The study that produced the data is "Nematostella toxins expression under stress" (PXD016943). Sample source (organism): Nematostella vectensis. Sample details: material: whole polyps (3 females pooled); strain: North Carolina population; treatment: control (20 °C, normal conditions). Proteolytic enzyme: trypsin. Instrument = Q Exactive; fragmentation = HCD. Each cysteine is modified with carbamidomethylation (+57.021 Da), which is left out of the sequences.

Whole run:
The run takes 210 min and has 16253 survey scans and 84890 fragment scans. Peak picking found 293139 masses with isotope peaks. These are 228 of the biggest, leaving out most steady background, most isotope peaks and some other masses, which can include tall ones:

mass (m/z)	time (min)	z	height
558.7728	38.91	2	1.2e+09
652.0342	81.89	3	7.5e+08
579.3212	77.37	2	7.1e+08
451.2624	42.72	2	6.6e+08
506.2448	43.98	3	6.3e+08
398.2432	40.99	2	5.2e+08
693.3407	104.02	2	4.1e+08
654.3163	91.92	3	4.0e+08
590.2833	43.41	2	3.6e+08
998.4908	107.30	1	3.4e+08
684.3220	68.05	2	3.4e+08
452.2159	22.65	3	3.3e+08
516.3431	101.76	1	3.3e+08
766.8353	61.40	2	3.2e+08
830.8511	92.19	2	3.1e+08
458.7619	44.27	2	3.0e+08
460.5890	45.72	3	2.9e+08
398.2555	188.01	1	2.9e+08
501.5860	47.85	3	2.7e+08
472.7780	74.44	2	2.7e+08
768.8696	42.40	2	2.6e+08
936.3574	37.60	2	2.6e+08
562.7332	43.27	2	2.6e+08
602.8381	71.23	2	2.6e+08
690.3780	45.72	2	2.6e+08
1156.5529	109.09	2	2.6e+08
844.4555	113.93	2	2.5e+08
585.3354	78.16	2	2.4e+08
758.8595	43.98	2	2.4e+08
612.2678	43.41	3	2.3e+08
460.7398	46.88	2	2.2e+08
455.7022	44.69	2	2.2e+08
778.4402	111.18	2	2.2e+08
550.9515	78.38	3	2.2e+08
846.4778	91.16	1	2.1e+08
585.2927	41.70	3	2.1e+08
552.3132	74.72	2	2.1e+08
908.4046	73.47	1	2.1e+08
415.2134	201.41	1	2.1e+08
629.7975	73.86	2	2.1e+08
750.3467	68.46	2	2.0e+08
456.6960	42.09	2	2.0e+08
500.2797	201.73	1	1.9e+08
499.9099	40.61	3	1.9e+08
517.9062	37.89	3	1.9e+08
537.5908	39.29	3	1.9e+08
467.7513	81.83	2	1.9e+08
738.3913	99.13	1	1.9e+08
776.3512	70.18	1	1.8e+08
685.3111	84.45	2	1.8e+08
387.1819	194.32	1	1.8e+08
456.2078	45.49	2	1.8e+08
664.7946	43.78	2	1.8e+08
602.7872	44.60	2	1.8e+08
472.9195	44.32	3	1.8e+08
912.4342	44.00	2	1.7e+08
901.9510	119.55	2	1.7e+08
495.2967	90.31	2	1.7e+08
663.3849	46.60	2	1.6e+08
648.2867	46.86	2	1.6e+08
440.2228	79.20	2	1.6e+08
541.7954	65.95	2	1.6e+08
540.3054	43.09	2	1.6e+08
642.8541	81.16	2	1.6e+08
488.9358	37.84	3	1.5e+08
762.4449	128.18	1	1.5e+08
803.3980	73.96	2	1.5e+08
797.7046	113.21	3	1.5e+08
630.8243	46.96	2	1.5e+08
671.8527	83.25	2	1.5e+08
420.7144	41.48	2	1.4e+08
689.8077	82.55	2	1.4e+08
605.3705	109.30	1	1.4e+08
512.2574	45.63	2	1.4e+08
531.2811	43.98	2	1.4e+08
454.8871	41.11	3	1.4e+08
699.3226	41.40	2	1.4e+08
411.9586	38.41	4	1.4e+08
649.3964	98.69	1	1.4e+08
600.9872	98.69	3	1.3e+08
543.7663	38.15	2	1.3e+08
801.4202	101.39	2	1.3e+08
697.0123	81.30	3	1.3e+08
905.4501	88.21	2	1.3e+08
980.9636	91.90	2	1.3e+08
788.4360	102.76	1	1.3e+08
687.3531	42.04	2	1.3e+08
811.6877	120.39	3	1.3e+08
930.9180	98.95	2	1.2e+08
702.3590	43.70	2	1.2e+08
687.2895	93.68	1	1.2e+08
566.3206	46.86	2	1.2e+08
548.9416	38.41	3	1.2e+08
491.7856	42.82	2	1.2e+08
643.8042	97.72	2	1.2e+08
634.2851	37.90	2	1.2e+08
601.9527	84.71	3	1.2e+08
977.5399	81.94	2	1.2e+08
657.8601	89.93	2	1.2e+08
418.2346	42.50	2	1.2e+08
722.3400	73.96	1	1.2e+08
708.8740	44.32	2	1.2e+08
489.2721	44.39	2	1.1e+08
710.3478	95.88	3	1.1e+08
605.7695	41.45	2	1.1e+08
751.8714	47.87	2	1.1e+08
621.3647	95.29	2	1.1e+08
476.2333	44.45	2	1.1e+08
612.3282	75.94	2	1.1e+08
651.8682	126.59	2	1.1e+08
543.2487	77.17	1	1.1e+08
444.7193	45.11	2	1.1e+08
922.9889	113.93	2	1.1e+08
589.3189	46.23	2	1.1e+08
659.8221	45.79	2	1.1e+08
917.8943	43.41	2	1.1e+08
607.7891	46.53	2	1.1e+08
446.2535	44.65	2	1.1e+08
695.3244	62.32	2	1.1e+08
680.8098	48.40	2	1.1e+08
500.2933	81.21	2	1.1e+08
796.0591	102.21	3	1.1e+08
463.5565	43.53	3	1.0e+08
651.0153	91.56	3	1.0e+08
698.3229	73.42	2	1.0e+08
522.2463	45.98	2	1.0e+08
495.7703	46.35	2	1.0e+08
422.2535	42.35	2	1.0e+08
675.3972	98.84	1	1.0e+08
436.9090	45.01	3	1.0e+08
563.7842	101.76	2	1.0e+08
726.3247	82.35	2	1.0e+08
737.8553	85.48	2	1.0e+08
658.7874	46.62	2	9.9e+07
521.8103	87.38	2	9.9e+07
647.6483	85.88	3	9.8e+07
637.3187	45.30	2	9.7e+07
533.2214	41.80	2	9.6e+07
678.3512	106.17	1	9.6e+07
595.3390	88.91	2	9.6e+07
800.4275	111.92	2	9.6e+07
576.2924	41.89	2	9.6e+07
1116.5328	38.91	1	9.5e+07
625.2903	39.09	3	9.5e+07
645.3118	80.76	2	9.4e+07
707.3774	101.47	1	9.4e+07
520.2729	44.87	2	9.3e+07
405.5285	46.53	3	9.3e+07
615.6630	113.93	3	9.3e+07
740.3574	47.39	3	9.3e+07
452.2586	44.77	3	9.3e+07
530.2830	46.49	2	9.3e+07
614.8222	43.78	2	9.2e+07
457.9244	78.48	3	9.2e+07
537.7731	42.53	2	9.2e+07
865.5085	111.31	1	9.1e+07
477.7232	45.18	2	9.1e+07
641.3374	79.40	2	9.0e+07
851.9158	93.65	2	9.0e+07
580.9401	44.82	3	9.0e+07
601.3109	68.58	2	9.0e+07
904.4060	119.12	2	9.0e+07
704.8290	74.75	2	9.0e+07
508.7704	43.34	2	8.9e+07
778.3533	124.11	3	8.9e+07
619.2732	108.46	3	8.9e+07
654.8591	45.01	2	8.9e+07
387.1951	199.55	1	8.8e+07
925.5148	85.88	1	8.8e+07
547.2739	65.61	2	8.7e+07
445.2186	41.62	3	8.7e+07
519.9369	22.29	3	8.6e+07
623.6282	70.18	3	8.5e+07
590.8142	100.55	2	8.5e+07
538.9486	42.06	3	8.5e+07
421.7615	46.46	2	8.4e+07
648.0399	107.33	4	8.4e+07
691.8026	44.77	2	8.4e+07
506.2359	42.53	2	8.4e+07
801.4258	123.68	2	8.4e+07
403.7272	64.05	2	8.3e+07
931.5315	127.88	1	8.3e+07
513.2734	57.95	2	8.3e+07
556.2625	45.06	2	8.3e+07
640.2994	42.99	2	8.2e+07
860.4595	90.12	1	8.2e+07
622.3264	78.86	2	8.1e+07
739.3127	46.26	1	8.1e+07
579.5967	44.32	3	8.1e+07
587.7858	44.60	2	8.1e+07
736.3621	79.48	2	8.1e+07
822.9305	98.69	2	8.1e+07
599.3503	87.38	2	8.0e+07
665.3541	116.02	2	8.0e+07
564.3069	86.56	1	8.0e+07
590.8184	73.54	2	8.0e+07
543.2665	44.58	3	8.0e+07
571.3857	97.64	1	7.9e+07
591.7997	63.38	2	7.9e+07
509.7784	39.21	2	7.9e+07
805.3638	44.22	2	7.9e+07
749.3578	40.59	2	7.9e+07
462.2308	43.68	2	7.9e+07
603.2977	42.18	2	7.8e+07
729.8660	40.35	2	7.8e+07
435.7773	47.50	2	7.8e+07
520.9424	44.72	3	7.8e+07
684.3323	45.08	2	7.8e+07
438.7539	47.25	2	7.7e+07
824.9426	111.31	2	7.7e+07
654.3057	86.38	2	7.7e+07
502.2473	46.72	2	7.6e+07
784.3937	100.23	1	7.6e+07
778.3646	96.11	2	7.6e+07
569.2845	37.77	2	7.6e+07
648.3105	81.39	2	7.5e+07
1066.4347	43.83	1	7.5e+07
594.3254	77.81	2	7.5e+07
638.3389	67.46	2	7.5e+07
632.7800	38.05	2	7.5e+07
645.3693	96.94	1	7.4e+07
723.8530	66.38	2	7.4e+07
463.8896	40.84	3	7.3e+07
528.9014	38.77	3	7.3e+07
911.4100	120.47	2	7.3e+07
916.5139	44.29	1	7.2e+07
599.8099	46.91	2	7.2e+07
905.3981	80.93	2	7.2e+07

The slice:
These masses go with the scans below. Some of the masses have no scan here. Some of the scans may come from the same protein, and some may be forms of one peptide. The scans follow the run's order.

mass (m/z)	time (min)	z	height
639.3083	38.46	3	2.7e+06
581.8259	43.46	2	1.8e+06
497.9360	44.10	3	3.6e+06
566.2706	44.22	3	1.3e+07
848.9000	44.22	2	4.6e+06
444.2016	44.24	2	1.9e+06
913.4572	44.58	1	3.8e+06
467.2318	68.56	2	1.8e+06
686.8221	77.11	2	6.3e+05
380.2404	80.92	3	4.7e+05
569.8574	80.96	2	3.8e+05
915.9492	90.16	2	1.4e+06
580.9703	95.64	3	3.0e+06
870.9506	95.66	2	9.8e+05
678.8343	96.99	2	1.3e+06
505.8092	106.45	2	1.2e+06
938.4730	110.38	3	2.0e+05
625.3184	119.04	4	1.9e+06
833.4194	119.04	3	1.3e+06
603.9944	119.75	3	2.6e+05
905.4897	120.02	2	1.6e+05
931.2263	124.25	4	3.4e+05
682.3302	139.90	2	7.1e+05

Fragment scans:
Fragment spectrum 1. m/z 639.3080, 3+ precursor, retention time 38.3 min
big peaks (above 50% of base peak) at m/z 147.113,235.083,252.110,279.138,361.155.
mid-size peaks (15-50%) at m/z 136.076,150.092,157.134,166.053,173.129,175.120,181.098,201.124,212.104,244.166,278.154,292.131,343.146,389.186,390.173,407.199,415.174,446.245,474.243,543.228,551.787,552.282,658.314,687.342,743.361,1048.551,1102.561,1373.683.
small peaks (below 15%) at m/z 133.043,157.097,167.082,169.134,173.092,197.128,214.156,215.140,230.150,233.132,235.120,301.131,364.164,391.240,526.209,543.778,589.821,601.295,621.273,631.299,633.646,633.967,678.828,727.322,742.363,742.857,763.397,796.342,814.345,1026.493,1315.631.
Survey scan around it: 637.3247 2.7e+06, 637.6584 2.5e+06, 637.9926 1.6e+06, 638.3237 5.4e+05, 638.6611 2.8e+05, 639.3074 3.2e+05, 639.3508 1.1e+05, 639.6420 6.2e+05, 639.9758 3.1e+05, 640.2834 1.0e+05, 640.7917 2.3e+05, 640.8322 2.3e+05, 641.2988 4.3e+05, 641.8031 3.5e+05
Best candidate: NHYQPSSPNQDKELMK (99%)
Assignments: {"imm(Y)": 136.076, "y1": 147.113, "internal PN": 212.104, "b2-NH3": 235.083, "b2": 252.110, "y2": 278.154, "internal YQ": 292.131, "internal HY": 301.131, "b6++": 364.164, "internal YQP": 389.186, "y3": 391.240, "b3": 415.174, "b4-NH3": 526.209, "b4": 543.228, "y9++": 551.787, "y15+++": 601.295, "y12-NH3++": 678.828, "y12++": 687.342, "b6": 727.322, "y13-H2O++": 742.363, "y13-NH3++": 742.857, "y13-NH3++ isotope": 743.361, "y6": 763.397, "b7-H2O": 796.342, "b7": 814.345, "y9": 1102.561, "y12": 1373.683}

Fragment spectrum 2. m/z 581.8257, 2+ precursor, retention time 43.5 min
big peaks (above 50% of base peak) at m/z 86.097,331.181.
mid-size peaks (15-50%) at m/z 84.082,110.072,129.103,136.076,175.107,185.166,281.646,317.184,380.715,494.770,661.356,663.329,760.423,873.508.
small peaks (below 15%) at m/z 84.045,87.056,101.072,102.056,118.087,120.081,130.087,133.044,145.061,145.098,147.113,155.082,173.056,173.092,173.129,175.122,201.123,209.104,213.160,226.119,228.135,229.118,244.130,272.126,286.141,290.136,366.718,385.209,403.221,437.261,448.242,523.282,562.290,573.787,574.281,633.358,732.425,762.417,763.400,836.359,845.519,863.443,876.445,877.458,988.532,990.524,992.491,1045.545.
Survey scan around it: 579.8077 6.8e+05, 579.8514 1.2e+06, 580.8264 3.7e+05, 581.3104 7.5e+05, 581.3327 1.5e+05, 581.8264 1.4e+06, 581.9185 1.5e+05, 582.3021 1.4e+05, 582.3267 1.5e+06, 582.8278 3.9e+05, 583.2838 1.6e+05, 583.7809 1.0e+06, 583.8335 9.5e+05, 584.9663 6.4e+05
Best candidate: RPGHNVVIDGV (99%)
Assignments: {"imm(L/I)": 86.097, "imm(N)": 87.056, "imm(H)": 110.072, "y1": 118.087, "internal DG-CO": 145.061, "internal PG": 155.082, "internal DG": 173.056, "y2": 175.107, "internal VI-CO": 185.166, "internal ID-CO": 201.123, "internal VI": 213.160, "internal ID": 229.118, "y3-H2O": 272.126, "b5++": 281.646, "internal IDG": 286.141, "y3": 290.136, "b6++": 331.181, "b7++": 380.715, "y4-H2O": 385.209, "y4": 403.221, "b8++": 437.261, "b4": 448.242, "b9++": 494.770, "b10++": 523.282, "b5": 562.290, "a6": 633.358, "b6": 661.356, "a7": 732.425, "b7": 760.423, "b8": 873.508, "b9": 988.532, "b10": 1045.545}

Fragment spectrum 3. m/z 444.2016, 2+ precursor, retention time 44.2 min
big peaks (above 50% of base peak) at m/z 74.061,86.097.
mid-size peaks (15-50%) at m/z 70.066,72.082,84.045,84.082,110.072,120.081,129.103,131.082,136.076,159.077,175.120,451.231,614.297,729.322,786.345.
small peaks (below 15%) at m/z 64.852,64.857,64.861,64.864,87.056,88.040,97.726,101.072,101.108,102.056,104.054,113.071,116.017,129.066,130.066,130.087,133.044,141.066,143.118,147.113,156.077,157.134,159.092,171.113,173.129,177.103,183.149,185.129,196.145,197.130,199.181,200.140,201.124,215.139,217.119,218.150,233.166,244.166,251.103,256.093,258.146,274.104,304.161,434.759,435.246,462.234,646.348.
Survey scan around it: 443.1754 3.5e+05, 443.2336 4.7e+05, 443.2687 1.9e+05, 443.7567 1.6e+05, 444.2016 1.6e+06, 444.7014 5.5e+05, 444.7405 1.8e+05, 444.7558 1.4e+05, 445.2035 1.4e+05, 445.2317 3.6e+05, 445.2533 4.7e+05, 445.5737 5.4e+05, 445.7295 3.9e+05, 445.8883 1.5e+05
Best candidate: TGDYFER (99%)
Assignments: {"a1": 74.061, "imm(E-H2O)": 84.045, "imm(D)": 88.040, "imm(E)": 102.056, "imm(F)": 120.081, "a2": 131.082, "imm(Y)": 136.076, "b2-H2O": 141.066, "b2": 159.077, "y1": 175.120, "b3-H2O": 256.093, "b3": 274.104, "y2": 304.161, "y3": 451.231, "y4": 614.297, "y5": 729.322, "y6": 786.345}

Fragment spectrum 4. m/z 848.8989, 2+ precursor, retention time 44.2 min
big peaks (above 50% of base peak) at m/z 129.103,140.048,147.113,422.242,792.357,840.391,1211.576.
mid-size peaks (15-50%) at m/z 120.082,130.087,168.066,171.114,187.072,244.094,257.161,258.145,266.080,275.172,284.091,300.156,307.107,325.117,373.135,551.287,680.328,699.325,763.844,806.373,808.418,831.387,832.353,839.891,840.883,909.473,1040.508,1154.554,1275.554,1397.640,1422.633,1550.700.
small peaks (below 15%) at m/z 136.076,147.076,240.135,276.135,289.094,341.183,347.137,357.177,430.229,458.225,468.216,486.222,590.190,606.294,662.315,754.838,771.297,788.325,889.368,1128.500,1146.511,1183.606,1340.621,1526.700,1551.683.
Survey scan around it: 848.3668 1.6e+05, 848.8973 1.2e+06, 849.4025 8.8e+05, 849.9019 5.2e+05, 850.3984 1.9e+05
Best candidate: LGEGEGNMTKEEFQK (99%)
Assignments: {"imm(F)": 120.082, "y1-H2O": 129.103, "y1-NH3": 130.087, "y1": 147.113, "b2": 171.114, "internal GE": 187.072, "internal GEG": 244.094, "y2-H2O": 257.161, "y2-NH3": 258.145, "y2": 275.172, "internal FQ": 276.135, "b3": 300.156, "internal NMT": 347.137, "b4": 357.177, "internal GEGE": 373.135, "y3": 422.242, "a5": 458.225, "b5-H2O": 468.216, "b5": 486.222, "y4": 551.287, "y10++": 606.294, "y5-H2O": 662.315, "y5": 680.328, "y12++": 699.325, "y13-H2O++": 754.838, "y13++": 763.844, "b8-NH3": 771.297, "b8": 788.325, "y14++": 792.357, "y6": 808.418, "p-H2O++": 839.891, "p-NH3++": 840.391, "b9": 889.368, "y7": 909.473, "y8": 1040.508, "b11-H2O": 1128.500, "b11": 1146.511, "y9": 1154.554, "y10": 1211.576, "b12": 1275.554, "y11": 1340.621, "y12": 1397.640, "b13": 1422.633, "y13": 1526.700, "b14": 1550.700}

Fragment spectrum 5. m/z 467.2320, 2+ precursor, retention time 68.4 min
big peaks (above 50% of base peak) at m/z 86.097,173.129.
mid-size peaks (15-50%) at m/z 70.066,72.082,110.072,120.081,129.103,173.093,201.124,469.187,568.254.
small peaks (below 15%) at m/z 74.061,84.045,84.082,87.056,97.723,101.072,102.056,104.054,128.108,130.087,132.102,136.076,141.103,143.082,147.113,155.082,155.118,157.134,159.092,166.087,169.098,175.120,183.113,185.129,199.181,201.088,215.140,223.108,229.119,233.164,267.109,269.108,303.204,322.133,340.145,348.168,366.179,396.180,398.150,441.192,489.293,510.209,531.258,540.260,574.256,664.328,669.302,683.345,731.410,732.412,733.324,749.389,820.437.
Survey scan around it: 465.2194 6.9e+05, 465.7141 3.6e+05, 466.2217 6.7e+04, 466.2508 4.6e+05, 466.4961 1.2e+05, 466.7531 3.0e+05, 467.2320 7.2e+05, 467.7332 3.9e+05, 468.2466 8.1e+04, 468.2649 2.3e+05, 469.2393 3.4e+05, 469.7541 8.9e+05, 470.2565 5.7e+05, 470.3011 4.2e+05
Best candidate: TVAMHEVF (65%); else something unlisted (35%)
Assignments: {"imm(V)": 72.082, "a1": 74.061, "imm(E-H2O)": 84.045, "imm(E)": 102.056, "imm(M)": 104.054, "imm(H)": 110.072, "imm(F)": 120.081, "y1": 166.087, "a2": 173.129, "b2-H2O": 183.113, "b2": 201.124, "internal EV": 229.119, "internal HE": 267.109, "internal MH": 269.108, "internal AMH": 340.145, "internal HEV-H2O": 348.168, "internal HEV": 366.179, "internal MHE": 398.150, "internal AMHE": 469.187, "y4": 531.258, "b5": 540.260, "b6": 669.302}

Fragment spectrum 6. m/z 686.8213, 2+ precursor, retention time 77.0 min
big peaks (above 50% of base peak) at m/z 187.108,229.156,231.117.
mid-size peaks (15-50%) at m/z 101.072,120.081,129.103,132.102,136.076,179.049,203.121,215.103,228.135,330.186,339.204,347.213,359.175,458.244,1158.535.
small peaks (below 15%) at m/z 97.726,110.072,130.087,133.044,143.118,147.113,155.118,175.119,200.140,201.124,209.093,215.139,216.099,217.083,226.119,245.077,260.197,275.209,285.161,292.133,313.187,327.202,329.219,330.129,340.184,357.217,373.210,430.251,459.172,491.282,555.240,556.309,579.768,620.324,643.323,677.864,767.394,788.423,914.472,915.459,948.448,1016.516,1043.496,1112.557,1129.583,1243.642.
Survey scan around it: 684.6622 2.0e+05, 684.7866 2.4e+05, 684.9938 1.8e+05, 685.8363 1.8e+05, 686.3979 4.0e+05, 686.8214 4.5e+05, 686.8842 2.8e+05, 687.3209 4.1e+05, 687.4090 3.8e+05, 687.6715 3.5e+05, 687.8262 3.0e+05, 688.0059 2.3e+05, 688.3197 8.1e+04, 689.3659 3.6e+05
Best candidate: DVDEFFESEKK (99%)
Assignments: {"imm(F)": 120.081, "y1-H2O": 129.103, "y1-NH3": 130.087, "y1": 147.113, "a2": 187.108, "b2": 215.103, "y2": 275.209, "b3": 330.129, "b4": 459.172, "y4": 491.282, "y9++": 579.768, "y5": 620.324, "y6": 767.394, "y7": 914.472, "y8": 1043.496, "y9": 1158.535}

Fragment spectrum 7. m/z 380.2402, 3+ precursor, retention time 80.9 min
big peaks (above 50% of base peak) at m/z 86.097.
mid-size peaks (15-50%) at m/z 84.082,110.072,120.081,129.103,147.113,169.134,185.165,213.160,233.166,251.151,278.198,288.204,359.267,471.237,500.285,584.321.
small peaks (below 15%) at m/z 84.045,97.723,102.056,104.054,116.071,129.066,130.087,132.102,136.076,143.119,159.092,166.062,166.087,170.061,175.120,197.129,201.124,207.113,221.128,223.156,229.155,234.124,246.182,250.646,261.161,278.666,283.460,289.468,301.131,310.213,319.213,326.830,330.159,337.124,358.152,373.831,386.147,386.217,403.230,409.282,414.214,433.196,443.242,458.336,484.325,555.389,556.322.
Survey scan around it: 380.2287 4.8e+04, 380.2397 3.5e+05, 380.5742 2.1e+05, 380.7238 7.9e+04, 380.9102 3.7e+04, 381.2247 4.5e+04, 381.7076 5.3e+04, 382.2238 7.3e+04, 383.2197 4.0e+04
Best candidate: IHYGLPVLVK (99%)
Assignments: {"imm(K-NH3)": 84.082, "imm(L/I)": 86.097, "imm(H)": 110.072, "y1-H2O": 129.103, "y1-NH3": 130.087, "imm(Y)": 136.076, "y1": 147.113, "internal PV-CO": 169.134, "internal VL-CO": 185.165, "internal PV": 197.129, "internal VL": 213.160, "a2": 223.156, "y2-NH3": 229.155, "y2": 246.182, "b2": 251.151, "y5++": 278.198, "internal HY": 301.131, "internal LPV": 310.213, "internal HYG": 358.152, "y3": 359.267, "a3": 386.217, "internal PVLV": 409.282, "b3": 414.214, "a4": 443.242, "y4": 458.336, "b4": 471.237, "y5": 555.389, "a5": 556.322, "b5": 584.321}

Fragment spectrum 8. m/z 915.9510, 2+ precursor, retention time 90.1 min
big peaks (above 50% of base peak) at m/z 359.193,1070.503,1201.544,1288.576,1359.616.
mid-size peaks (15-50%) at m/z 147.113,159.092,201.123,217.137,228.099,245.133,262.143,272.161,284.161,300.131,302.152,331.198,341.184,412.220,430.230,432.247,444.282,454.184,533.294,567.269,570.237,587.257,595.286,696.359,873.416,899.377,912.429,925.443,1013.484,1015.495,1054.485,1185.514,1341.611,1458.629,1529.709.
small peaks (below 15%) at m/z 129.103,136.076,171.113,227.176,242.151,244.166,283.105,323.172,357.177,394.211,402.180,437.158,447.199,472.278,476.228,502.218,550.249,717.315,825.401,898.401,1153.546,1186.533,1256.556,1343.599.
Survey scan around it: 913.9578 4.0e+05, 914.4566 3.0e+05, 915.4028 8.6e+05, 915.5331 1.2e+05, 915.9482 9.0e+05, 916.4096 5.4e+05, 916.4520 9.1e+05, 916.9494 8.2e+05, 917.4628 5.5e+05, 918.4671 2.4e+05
Best candidate: ISTGIASMGTSEYTGLDK (99%)
Assignments: {"y1-H2O": 129.103, "imm(Y)": 136.076, "y1": 147.113, "internal GI": 171.113, "b2": 201.123, "internal GIA": 242.151, "y2": 262.143, "internal TGI": 272.161, "b3-H2O": 284.161, "a4": 331.198, "b4-H2O": 341.184, "b4": 359.193, "y4": 432.247, "a5": 444.282, "b5": 472.278, "y5": 533.294, "y6": 696.359, "y7": 825.401, "y8": 912.429, "y9": 1013.484, "y10": 1070.503, "y11": 1201.544, "y12": 1288.576, "y13-H2O": 1341.611, "y13": 1359.616, "y15": 1529.709}

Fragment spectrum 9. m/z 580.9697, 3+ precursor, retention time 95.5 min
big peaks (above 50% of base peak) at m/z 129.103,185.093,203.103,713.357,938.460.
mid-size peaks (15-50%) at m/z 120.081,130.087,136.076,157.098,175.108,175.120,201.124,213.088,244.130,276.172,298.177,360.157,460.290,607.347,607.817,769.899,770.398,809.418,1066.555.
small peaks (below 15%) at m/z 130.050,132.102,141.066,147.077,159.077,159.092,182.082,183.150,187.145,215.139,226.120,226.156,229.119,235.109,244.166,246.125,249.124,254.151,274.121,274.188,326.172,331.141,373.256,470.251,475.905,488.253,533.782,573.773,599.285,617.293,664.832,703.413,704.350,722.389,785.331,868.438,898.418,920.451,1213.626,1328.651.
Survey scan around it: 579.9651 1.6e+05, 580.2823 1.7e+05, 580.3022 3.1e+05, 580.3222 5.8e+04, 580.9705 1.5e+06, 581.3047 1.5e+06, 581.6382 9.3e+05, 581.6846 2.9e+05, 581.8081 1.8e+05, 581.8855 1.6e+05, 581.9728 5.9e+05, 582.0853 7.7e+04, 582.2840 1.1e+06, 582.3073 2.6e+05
Best candidate: TTLPDFKESDFSVVR (99%)
Assignments: {"imm(F)": 120.081, "a2": 175.108, "y1": 175.120, "b2-H2O": 185.093, "internal TL-CO": 187.145, "b2": 203.103, "internal PD": 213.088, "internal TL": 215.139, "internal FS": 235.109, "y2": 274.188, "internal FK": 276.172, "b3-H2O": 298.177, "internal LPD": 326.172, "internal PDF": 360.157, "y3": 373.256, "y4": 460.290, "y12+++": 475.905, "internal PDFK": 488.253, "y9++": 533.782, "internal PDFKE": 617.293, "y11++": 664.832, "y12-H2O++": 704.350, "y12++": 713.357, "y6": 722.389, "y13++": 769.899, "y13++ isotope": 770.398, "y7": 809.418, "y8-H2O": 920.451, "y8": 938.460, "y9": 1066.555, "y10": 1213.626, "y11": 1328.651}

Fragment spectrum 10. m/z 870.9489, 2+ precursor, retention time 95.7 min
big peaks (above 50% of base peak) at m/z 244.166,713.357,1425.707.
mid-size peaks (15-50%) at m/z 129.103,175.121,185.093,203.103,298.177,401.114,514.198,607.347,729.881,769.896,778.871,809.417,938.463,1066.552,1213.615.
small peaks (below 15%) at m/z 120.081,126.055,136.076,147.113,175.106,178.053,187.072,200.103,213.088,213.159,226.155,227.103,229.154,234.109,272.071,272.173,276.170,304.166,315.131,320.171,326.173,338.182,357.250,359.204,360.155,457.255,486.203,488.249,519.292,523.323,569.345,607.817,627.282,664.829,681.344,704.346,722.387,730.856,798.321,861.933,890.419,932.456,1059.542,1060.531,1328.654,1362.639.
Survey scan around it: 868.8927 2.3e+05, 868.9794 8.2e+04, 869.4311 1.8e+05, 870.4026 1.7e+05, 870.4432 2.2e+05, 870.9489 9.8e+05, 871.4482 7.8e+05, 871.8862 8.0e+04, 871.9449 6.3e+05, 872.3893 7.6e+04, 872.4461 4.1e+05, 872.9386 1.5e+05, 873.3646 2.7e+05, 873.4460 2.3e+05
The same neutral mass as scan 9, in a different charge state and at about the same time. Recurring here: scan 9's y7, y8, y9, y10, y11, y11++, y12++ and y13++.
Best candidate: TTLPDFKESDFSVVR (99%)
Assignments: {"imm(F)": 120.081, "a2": 175.106, "y1": 175.121, "b2-H2O": 185.093, "b2": 203.103, "internal PD": 213.088, "internal FK": 276.170, "b3-H2O": 298.177, "internal LPD": 326.173, "internal PDF": 360.155, "internal PDFK": 488.249, "y11++": 664.829, "y12-H2O++": 704.346, "y12++": 713.357, "y6": 722.387, "y13++": 769.896, "y7": 809.417, "p-H2O++": 861.933, "y8": 938.463, "y9": 1066.552, "y10": 1213.615, "y11": 1328.654, "y12": 1425.707}

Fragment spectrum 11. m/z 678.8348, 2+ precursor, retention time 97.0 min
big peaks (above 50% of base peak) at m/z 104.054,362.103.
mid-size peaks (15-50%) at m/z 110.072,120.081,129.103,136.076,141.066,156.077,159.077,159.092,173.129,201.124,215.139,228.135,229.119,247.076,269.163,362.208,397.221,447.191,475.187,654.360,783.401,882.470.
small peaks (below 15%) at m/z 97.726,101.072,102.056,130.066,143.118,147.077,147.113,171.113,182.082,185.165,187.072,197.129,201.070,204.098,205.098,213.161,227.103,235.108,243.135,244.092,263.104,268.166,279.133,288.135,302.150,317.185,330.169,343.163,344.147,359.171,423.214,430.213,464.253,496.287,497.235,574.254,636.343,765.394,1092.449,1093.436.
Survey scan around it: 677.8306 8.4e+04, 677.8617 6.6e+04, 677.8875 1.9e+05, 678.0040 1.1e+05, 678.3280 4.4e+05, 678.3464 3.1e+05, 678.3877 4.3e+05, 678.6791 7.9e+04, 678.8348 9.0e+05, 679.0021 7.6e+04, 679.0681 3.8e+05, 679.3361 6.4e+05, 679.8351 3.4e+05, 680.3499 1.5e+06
Best candidate: MDDIVEGTVGALH (99%)
Assignments: {"imm(E)": 102.056, "imm(M)": 104.054, "imm(H)": 110.072, "y1": 156.077, "internal VGA": 228.135, "b2": 247.076, "y2": 269.163, "internal DDI": 344.147, "b3": 362.103, "y4": 397.221, "a4": 447.191, "b4": 475.187, "y5": 496.287, "b5": 574.254, "y7-H2O": 636.343, "y7": 654.360, "y8-H2O": 765.394, "y8": 783.401, "y9": 882.470}

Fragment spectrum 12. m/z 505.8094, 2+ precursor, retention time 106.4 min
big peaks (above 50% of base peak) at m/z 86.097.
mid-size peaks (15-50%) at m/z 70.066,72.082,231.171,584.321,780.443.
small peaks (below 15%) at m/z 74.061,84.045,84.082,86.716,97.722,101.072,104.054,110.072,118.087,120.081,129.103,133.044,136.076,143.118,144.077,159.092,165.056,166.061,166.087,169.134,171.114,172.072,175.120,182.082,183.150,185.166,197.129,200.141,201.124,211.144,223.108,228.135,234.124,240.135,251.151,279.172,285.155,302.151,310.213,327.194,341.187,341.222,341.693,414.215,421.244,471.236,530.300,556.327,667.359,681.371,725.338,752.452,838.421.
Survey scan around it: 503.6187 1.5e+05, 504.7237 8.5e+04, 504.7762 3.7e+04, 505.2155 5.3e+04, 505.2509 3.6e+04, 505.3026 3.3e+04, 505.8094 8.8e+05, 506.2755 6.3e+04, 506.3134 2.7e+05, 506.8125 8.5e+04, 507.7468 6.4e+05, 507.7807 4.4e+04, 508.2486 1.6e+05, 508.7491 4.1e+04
Against scan 7, the neutral mass is about 128.09 Da lighter. Recurring here: that scan's b2, b3, b4 and b5. Shifted by that mass: scan 7's y2 to 118.087 (y1 here), y3 to 231.171 (y2 here).
Best candidate: IHYGLPVLV (99%)
Assignments: {"imm(P)": 70.066, "imm(V)": 72.082, "imm(L/I)": 86.097, "imm(H)": 110.072, "y1": 118.087, "imm(Y)": 136.076, "internal GL-CO": 143.118, "internal PV-CO": 169.134, "internal GL": 171.114, "internal LP-CO": 183.150, "internal PV": 197.129, "internal LP": 211.144, "y2": 231.171, "b2": 251.151, "internal LPV": 310.213, "b6++": 341.187, "b3": 414.215, "b4": 471.236, "a5": 556.327, "b5": 584.321, "b6": 681.371, "a7": 752.452, "b7": 780.443}

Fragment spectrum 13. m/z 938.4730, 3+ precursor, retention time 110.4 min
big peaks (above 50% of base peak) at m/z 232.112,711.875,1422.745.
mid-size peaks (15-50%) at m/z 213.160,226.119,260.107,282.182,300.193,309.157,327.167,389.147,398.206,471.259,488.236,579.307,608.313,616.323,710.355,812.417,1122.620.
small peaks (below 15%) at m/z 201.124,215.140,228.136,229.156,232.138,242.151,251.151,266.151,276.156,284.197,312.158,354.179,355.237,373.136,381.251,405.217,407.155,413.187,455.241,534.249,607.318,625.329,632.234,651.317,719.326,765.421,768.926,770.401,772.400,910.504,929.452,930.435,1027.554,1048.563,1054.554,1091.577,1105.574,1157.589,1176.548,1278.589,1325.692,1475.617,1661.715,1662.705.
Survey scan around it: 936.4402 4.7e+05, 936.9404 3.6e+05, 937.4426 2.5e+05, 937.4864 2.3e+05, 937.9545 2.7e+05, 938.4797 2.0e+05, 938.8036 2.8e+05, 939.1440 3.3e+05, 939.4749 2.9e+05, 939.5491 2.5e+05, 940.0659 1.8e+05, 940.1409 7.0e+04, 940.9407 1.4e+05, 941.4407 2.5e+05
Best candidate: CVENEEYAGIIIPPAPPKPDFDVSR (90%)
Assignments: {"a2": 232.112, "internal AGI": 242.151, "b2": 260.107, "internal PPA": 266.151, "internal GII": 284.197, "y5++": 312.158, "internal AGII": 355.237, "internal ENE": 373.136, "b3": 389.147, "internal YAGI": 405.217, "y10++": 579.307, "b5": 632.234, "y13++": 711.875, "y20++": 1091.577, "y10": 1157.589, "b11": 1278.589, "y12": 1325.692, "y13": 1422.745}

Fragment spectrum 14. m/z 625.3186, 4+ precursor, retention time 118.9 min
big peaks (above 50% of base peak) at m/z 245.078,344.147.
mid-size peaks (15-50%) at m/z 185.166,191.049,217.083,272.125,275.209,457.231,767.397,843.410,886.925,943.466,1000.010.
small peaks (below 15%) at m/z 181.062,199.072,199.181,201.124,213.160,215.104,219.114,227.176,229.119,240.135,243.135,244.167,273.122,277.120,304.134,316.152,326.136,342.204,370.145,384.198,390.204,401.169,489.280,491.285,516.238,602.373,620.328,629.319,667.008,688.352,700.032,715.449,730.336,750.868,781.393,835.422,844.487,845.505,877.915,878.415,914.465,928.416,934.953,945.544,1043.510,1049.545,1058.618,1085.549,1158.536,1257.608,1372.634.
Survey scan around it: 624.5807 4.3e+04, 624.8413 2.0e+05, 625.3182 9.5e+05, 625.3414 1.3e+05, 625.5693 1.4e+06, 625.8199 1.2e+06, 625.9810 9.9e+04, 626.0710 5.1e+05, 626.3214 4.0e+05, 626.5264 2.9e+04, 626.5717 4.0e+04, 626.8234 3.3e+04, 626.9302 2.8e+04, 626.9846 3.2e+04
Compared with scan 6, the neutral mass is about 1125.62 Da heavier. Shared peaks include that scan's y2, y4, y5, y6, y7, y8 and y9.
Best candidate: GVDEVLLSGQKDVDEFFESEKK (99%)
Assignments: {"internal VL-CO": 185.166, "internal ES-H2O": 199.072, "internal LL-CO": 199.181, "internal LS": 201.124, "internal VL": 213.160, "internal VD": 215.104, "internal ES": 217.083, "internal LL": 227.176, "internal EV": 229.119, "internal DE": 245.078, "b3": 272.125, "internal SGQ": 273.122, "y2": 275.209, "internal EF": 277.120, "internal VDE-H2O": 326.136, "internal EVL": 342.204, "internal VDE": 344.147, "y6++": 384.198, "b4": 401.169, "internal DEVL": 457.231, "y4": 491.285, "y5": 620.328, "y16+++": 629.319, "y17+++": 667.008, "y18+++": 700.032, "y12++": 750.868, "y6": 767.397, "y20+++": 781.393, "y14++": 843.410, "y15-H2O++": 877.915, "y15-NH3++": 878.415, "y15++": 886.925, "y7": 914.465, "y16-NH3++": 934.953, "y16++": 943.466, "y17++": 1000.010, "y8": 1043.510, "y18++": 1049.545, "y9": 1158.536, "y10": 1257.608, "y11": 1372.634}

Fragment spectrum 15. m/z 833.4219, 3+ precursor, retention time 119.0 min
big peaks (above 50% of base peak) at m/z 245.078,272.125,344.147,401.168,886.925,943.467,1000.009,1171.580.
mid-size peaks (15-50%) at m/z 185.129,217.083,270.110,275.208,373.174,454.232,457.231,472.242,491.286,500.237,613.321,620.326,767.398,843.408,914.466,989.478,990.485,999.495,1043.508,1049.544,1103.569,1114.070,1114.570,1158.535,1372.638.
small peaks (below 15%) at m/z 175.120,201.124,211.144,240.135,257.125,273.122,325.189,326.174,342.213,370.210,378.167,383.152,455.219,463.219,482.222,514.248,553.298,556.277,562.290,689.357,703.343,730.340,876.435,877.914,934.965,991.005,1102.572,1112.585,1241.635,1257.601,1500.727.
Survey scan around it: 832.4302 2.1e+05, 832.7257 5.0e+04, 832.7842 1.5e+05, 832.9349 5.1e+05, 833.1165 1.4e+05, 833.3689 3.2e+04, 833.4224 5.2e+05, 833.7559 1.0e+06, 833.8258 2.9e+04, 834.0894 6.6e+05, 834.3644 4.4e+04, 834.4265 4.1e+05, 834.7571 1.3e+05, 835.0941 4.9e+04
Same neutral mass as scan 14, in a different charge state and at about the same time. The peaks in common include scan 14's y9, y10, y11, y14++, y15++, y16++, y17++ and y18++.
Best candidate: GVDEVLLSGQKDVDEFFESEKK (99%)
Assignments: {"internal LS": 201.124, "internal ES": 217.083, "internal DE": 245.078, "b3": 272.125, "internal SGQ": 273.122, "y2": 275.208, "internal VDE": 344.147, "a4": 373.174, "b4": 401.168, "internal DEVL": 457.231, "a5": 472.242, "b5-H2O": 482.222, "y4": 491.286, "b5": 500.237, "b6": 613.321, "y5": 620.326, "y6": 767.398, "y14++": 843.408, "y15-H2O++": 877.914, "y15++": 886.925, "y7": 914.466, "y16++": 943.467, "y17-H2O++": 991.005, "y17++": 1000.009, "y8": 1043.508, "y18++": 1049.544, "y19++": 1114.070, "y19++ isotope": 1114.570, "y9": 1158.535, "y20++": 1171.580, "b12": 1241.635, "y10": 1257.601, "y11": 1372.638, "y12": 1500.727}
Apparently also in the isolation window: AIYDVINWTNVAER (2+, m/z 832.44): y1 175.120, b2 185.129, b4 463.219, b5 562.290, y6 689.357, y8 989.478, y9 1102.572

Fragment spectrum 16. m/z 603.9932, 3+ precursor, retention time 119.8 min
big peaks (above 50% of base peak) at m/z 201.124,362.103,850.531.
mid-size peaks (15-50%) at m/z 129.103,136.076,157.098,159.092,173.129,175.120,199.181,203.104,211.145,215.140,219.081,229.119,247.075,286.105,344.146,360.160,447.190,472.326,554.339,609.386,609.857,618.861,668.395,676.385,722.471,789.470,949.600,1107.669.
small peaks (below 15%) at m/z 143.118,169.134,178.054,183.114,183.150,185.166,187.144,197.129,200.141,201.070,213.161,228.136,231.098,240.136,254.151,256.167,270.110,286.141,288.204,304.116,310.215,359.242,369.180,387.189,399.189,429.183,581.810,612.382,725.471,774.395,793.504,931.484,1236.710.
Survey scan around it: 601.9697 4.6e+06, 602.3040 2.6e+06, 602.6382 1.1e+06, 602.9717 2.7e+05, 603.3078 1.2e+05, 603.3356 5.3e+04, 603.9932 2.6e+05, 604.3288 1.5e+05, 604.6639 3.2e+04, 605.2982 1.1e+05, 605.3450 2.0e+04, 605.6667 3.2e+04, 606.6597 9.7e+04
Relative to scan 11, the neutral mass is about 453.30 Da heavier. Shared peaks include that scan's b2 and b3. Shifted by that mass: that scan's y1 to 609.386 (y5 here), y2 to 722.471 (y6 here), y4 to 850.531 (y8 here), y5 to 949.600 (y9 here), y7 to 1107.669 (y11 here).
Best candidate: MDDIVEGTVGALHILAR (99%)
Assignments: {"y1": 175.120, "a2": 219.081, "internal VGA": 228.136, "b2": 247.075, "internal VEG": 286.141, "internal DDI": 344.146, "y3": 359.242, "b3": 362.103, "internal VEGT": 387.189, "y4": 472.326, "y11++": 554.339, "y5": 609.386, "y12-H2O++": 609.857, "y12++": 618.861, "y13++": 668.395, "y6": 722.471, "y7": 793.504, "y8": 850.531, "y9": 949.600, "y11": 1107.669, "y12": 1236.710}

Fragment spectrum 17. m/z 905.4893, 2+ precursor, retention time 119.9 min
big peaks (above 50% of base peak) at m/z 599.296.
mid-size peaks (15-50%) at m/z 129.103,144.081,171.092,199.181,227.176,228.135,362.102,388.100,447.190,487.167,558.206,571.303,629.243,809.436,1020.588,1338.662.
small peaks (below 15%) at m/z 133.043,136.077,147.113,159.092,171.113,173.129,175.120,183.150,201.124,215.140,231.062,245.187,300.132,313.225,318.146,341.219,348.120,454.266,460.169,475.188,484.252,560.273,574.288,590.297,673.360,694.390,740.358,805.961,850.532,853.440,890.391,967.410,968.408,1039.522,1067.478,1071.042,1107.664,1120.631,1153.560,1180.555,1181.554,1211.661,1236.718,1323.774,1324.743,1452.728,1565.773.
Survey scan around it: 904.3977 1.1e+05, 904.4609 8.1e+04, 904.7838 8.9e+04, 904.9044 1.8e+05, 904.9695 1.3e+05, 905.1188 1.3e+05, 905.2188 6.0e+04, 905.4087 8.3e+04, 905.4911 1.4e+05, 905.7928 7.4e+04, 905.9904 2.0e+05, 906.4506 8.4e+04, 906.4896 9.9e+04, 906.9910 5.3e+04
The same neutral mass as scan 16, in a different charge state and at about the same time. Recurring here: scan 16's b3, y1, y8, y11 and y12.
Best candidate: MDDIVEGTVGALHILAR (90%)
Assignments: {"y1": 175.120, "b3": 362.102, "a4": 447.190, "b4": 475.188, "b16-H2O++": 809.436, "y8": 850.532, "y11": 1107.664, "y12": 1236.718, "b13": 1338.662}

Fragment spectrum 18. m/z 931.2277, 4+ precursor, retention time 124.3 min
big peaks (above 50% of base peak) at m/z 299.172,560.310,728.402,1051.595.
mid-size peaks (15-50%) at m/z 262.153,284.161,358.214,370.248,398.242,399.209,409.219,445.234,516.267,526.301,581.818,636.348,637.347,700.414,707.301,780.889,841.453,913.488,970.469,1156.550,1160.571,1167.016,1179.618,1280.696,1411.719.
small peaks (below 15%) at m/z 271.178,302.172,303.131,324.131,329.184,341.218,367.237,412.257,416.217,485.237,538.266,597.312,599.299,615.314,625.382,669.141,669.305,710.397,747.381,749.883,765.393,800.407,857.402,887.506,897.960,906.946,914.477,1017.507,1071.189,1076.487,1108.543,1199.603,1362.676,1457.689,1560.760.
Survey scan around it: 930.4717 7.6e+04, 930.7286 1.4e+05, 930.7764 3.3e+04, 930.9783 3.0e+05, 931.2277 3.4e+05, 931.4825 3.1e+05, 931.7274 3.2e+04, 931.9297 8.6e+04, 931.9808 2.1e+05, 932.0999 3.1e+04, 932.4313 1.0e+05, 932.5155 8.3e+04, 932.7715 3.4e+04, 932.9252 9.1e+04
Best candidate: VAAGVLCELAQDKEGAEAIEAENATQPLTDLLHSR picked at isotope +2 (90%)
Assignments: {"y2": 262.153, "a4": 271.178, "b4": 299.172, "internal AGVL": 341.218, "a5": 370.248, "b5": 398.242, "y3": 399.209, "y9++": 526.301, "y10-NH3++": 581.818, "y5": 625.382, "b8": 800.407, "y7": 841.453, "y16++": 897.960, "b18++": 906.946, "b9": 913.488, "y9": 1051.595, "y11": 1280.696}

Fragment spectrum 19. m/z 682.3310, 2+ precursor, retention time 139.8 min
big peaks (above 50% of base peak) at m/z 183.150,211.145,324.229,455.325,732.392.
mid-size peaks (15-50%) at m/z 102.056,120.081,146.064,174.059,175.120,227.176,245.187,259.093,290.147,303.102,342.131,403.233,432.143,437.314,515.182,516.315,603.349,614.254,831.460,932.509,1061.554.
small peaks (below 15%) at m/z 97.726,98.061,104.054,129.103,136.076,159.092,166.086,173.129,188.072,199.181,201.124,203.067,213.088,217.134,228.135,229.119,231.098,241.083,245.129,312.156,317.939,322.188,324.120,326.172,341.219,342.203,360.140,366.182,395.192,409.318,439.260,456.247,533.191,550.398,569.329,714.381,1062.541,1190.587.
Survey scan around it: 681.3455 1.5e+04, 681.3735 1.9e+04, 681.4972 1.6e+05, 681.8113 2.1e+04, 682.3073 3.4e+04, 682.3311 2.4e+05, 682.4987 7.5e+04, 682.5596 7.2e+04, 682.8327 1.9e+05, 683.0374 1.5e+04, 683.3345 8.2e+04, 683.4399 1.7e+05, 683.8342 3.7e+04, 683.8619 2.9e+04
Best candidate: (ac)-MEETVESLIDR (99%)
Assignments: {"imm(E)": 102.056, "imm(M)": 104.054, "a1": 146.064, "b1": 174.059, "y1": 175.120, "y2": 290.147, "b2": 303.102, "internal EET-H2O": 342.131, "internal LID": 342.203, "internal EET": 360.140, "y3": 403.233, "b3": 432.143, "b4-H2O": 515.182, "y4": 516.315, "b4": 533.191, "y5": 603.349, "b5-H2O": 614.254, "y6-H2O": 714.381, "y6": 732.392, "y7": 831.460, "y8": 932.509, "y9": 1061.554, "y10": 1190.587}

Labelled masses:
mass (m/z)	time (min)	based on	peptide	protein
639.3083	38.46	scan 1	NHYQPSSPNQDKELMK	ADP-ribosylation factor-binding protein GGA1 (A7RUG6)
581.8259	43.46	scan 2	RPGHNVVIDGV	Armadillo segment polarity protein (A7SKL9)
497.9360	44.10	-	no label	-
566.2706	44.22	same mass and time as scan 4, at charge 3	LGEGEGNMTKEEFQK	Sorting nexin (A7RP73)
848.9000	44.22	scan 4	LGEGEGNMTKEEFQK	Sorting nexin (A7RP73)
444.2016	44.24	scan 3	TGDYFER	Sorting nexin (A7RP73)
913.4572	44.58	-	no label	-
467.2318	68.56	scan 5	TVAMHEVF (uncertain)	Sorting nexin (A7RP73), if the peptide is right
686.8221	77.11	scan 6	DVDEFFESEKK	Sorting nexin (A7RP73)
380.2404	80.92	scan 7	IHYGLPVLVK	Armadillo segment polarity protein (A7SKL9)
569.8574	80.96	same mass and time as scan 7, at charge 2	IHYGLPVLVK	Armadillo segment polarity protein (A7SKL9)
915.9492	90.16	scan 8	ISTGIASMGTSEYTGLDK	Sorting nexin (A7RP73)
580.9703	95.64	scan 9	TTLPDFKESDFSVVR	Sorting nexin (A7RP73)
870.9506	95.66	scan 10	TTLPDFKESDFSVVR	Sorting nexin (A7RP73)
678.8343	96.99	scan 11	MDDIVEGTVGALH	Armadillo segment polarity protein (A7SKL9)
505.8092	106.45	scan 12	IHYGLPVLV	Armadillo segment polarity protein (A7SKL9)
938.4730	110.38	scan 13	CVENEEYAGIIIPPAPPKPDFDVSR	Sorting nexin (A7RP73)
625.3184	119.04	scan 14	GVDEVLLSGQKDVDEFFESEKK	Sorting nexin (A7RP73)
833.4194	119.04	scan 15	GVDEVLLSGQKDVDEFFESEKK	Sorting nexin (A7RP73)
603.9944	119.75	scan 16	MDDIVEGTVGALHILAR	Armadillo segment polarity protein (A7SKL9)
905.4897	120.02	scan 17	MDDIVEGTVGALHILAR	Armadillo segment polarity protein (A7SKL9)
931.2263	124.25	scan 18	VAAGVLCELAQDKEGAEAIEAENATQPLTDLLHSR picked at isotope +2	Armadillo segment polarity protein (A7SKL9)
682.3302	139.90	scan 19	(ac)-MEETVESLIDR	ADP-ribosylation factor-binding protein GGA1 (A7RUG6)

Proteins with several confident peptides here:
- Scans 1 and 19: 2 peptides of ADP-ribosylation factor-binding protein GGA1 (NEMVEDRAFT_v1g240781, A7RUG6). These scans cover residues 1-11 and 232-247 of its 723 residues.
- Scans 2, 7, 11, 12, 16, 17 and 18: 6 peptides of Armadillo segment polarity protein (NEMVEDRAFT_v1g121800, A7SKL9). These scans cover residues 178-187, 241-251, 253-269 and 300-334 of its 442 residues.
- Scans 3, 4, 6, 8, 9, 10, 13, 14 and 15: 7 peptides of Sorting nexin (NEMVEDRAFT_v1g161158, A7RP73). These scans cover residues 42-56, 68-92, 98-112, 182-203, 236-253 and 258-264 of its 391 residues. Scan 5 may belong here too.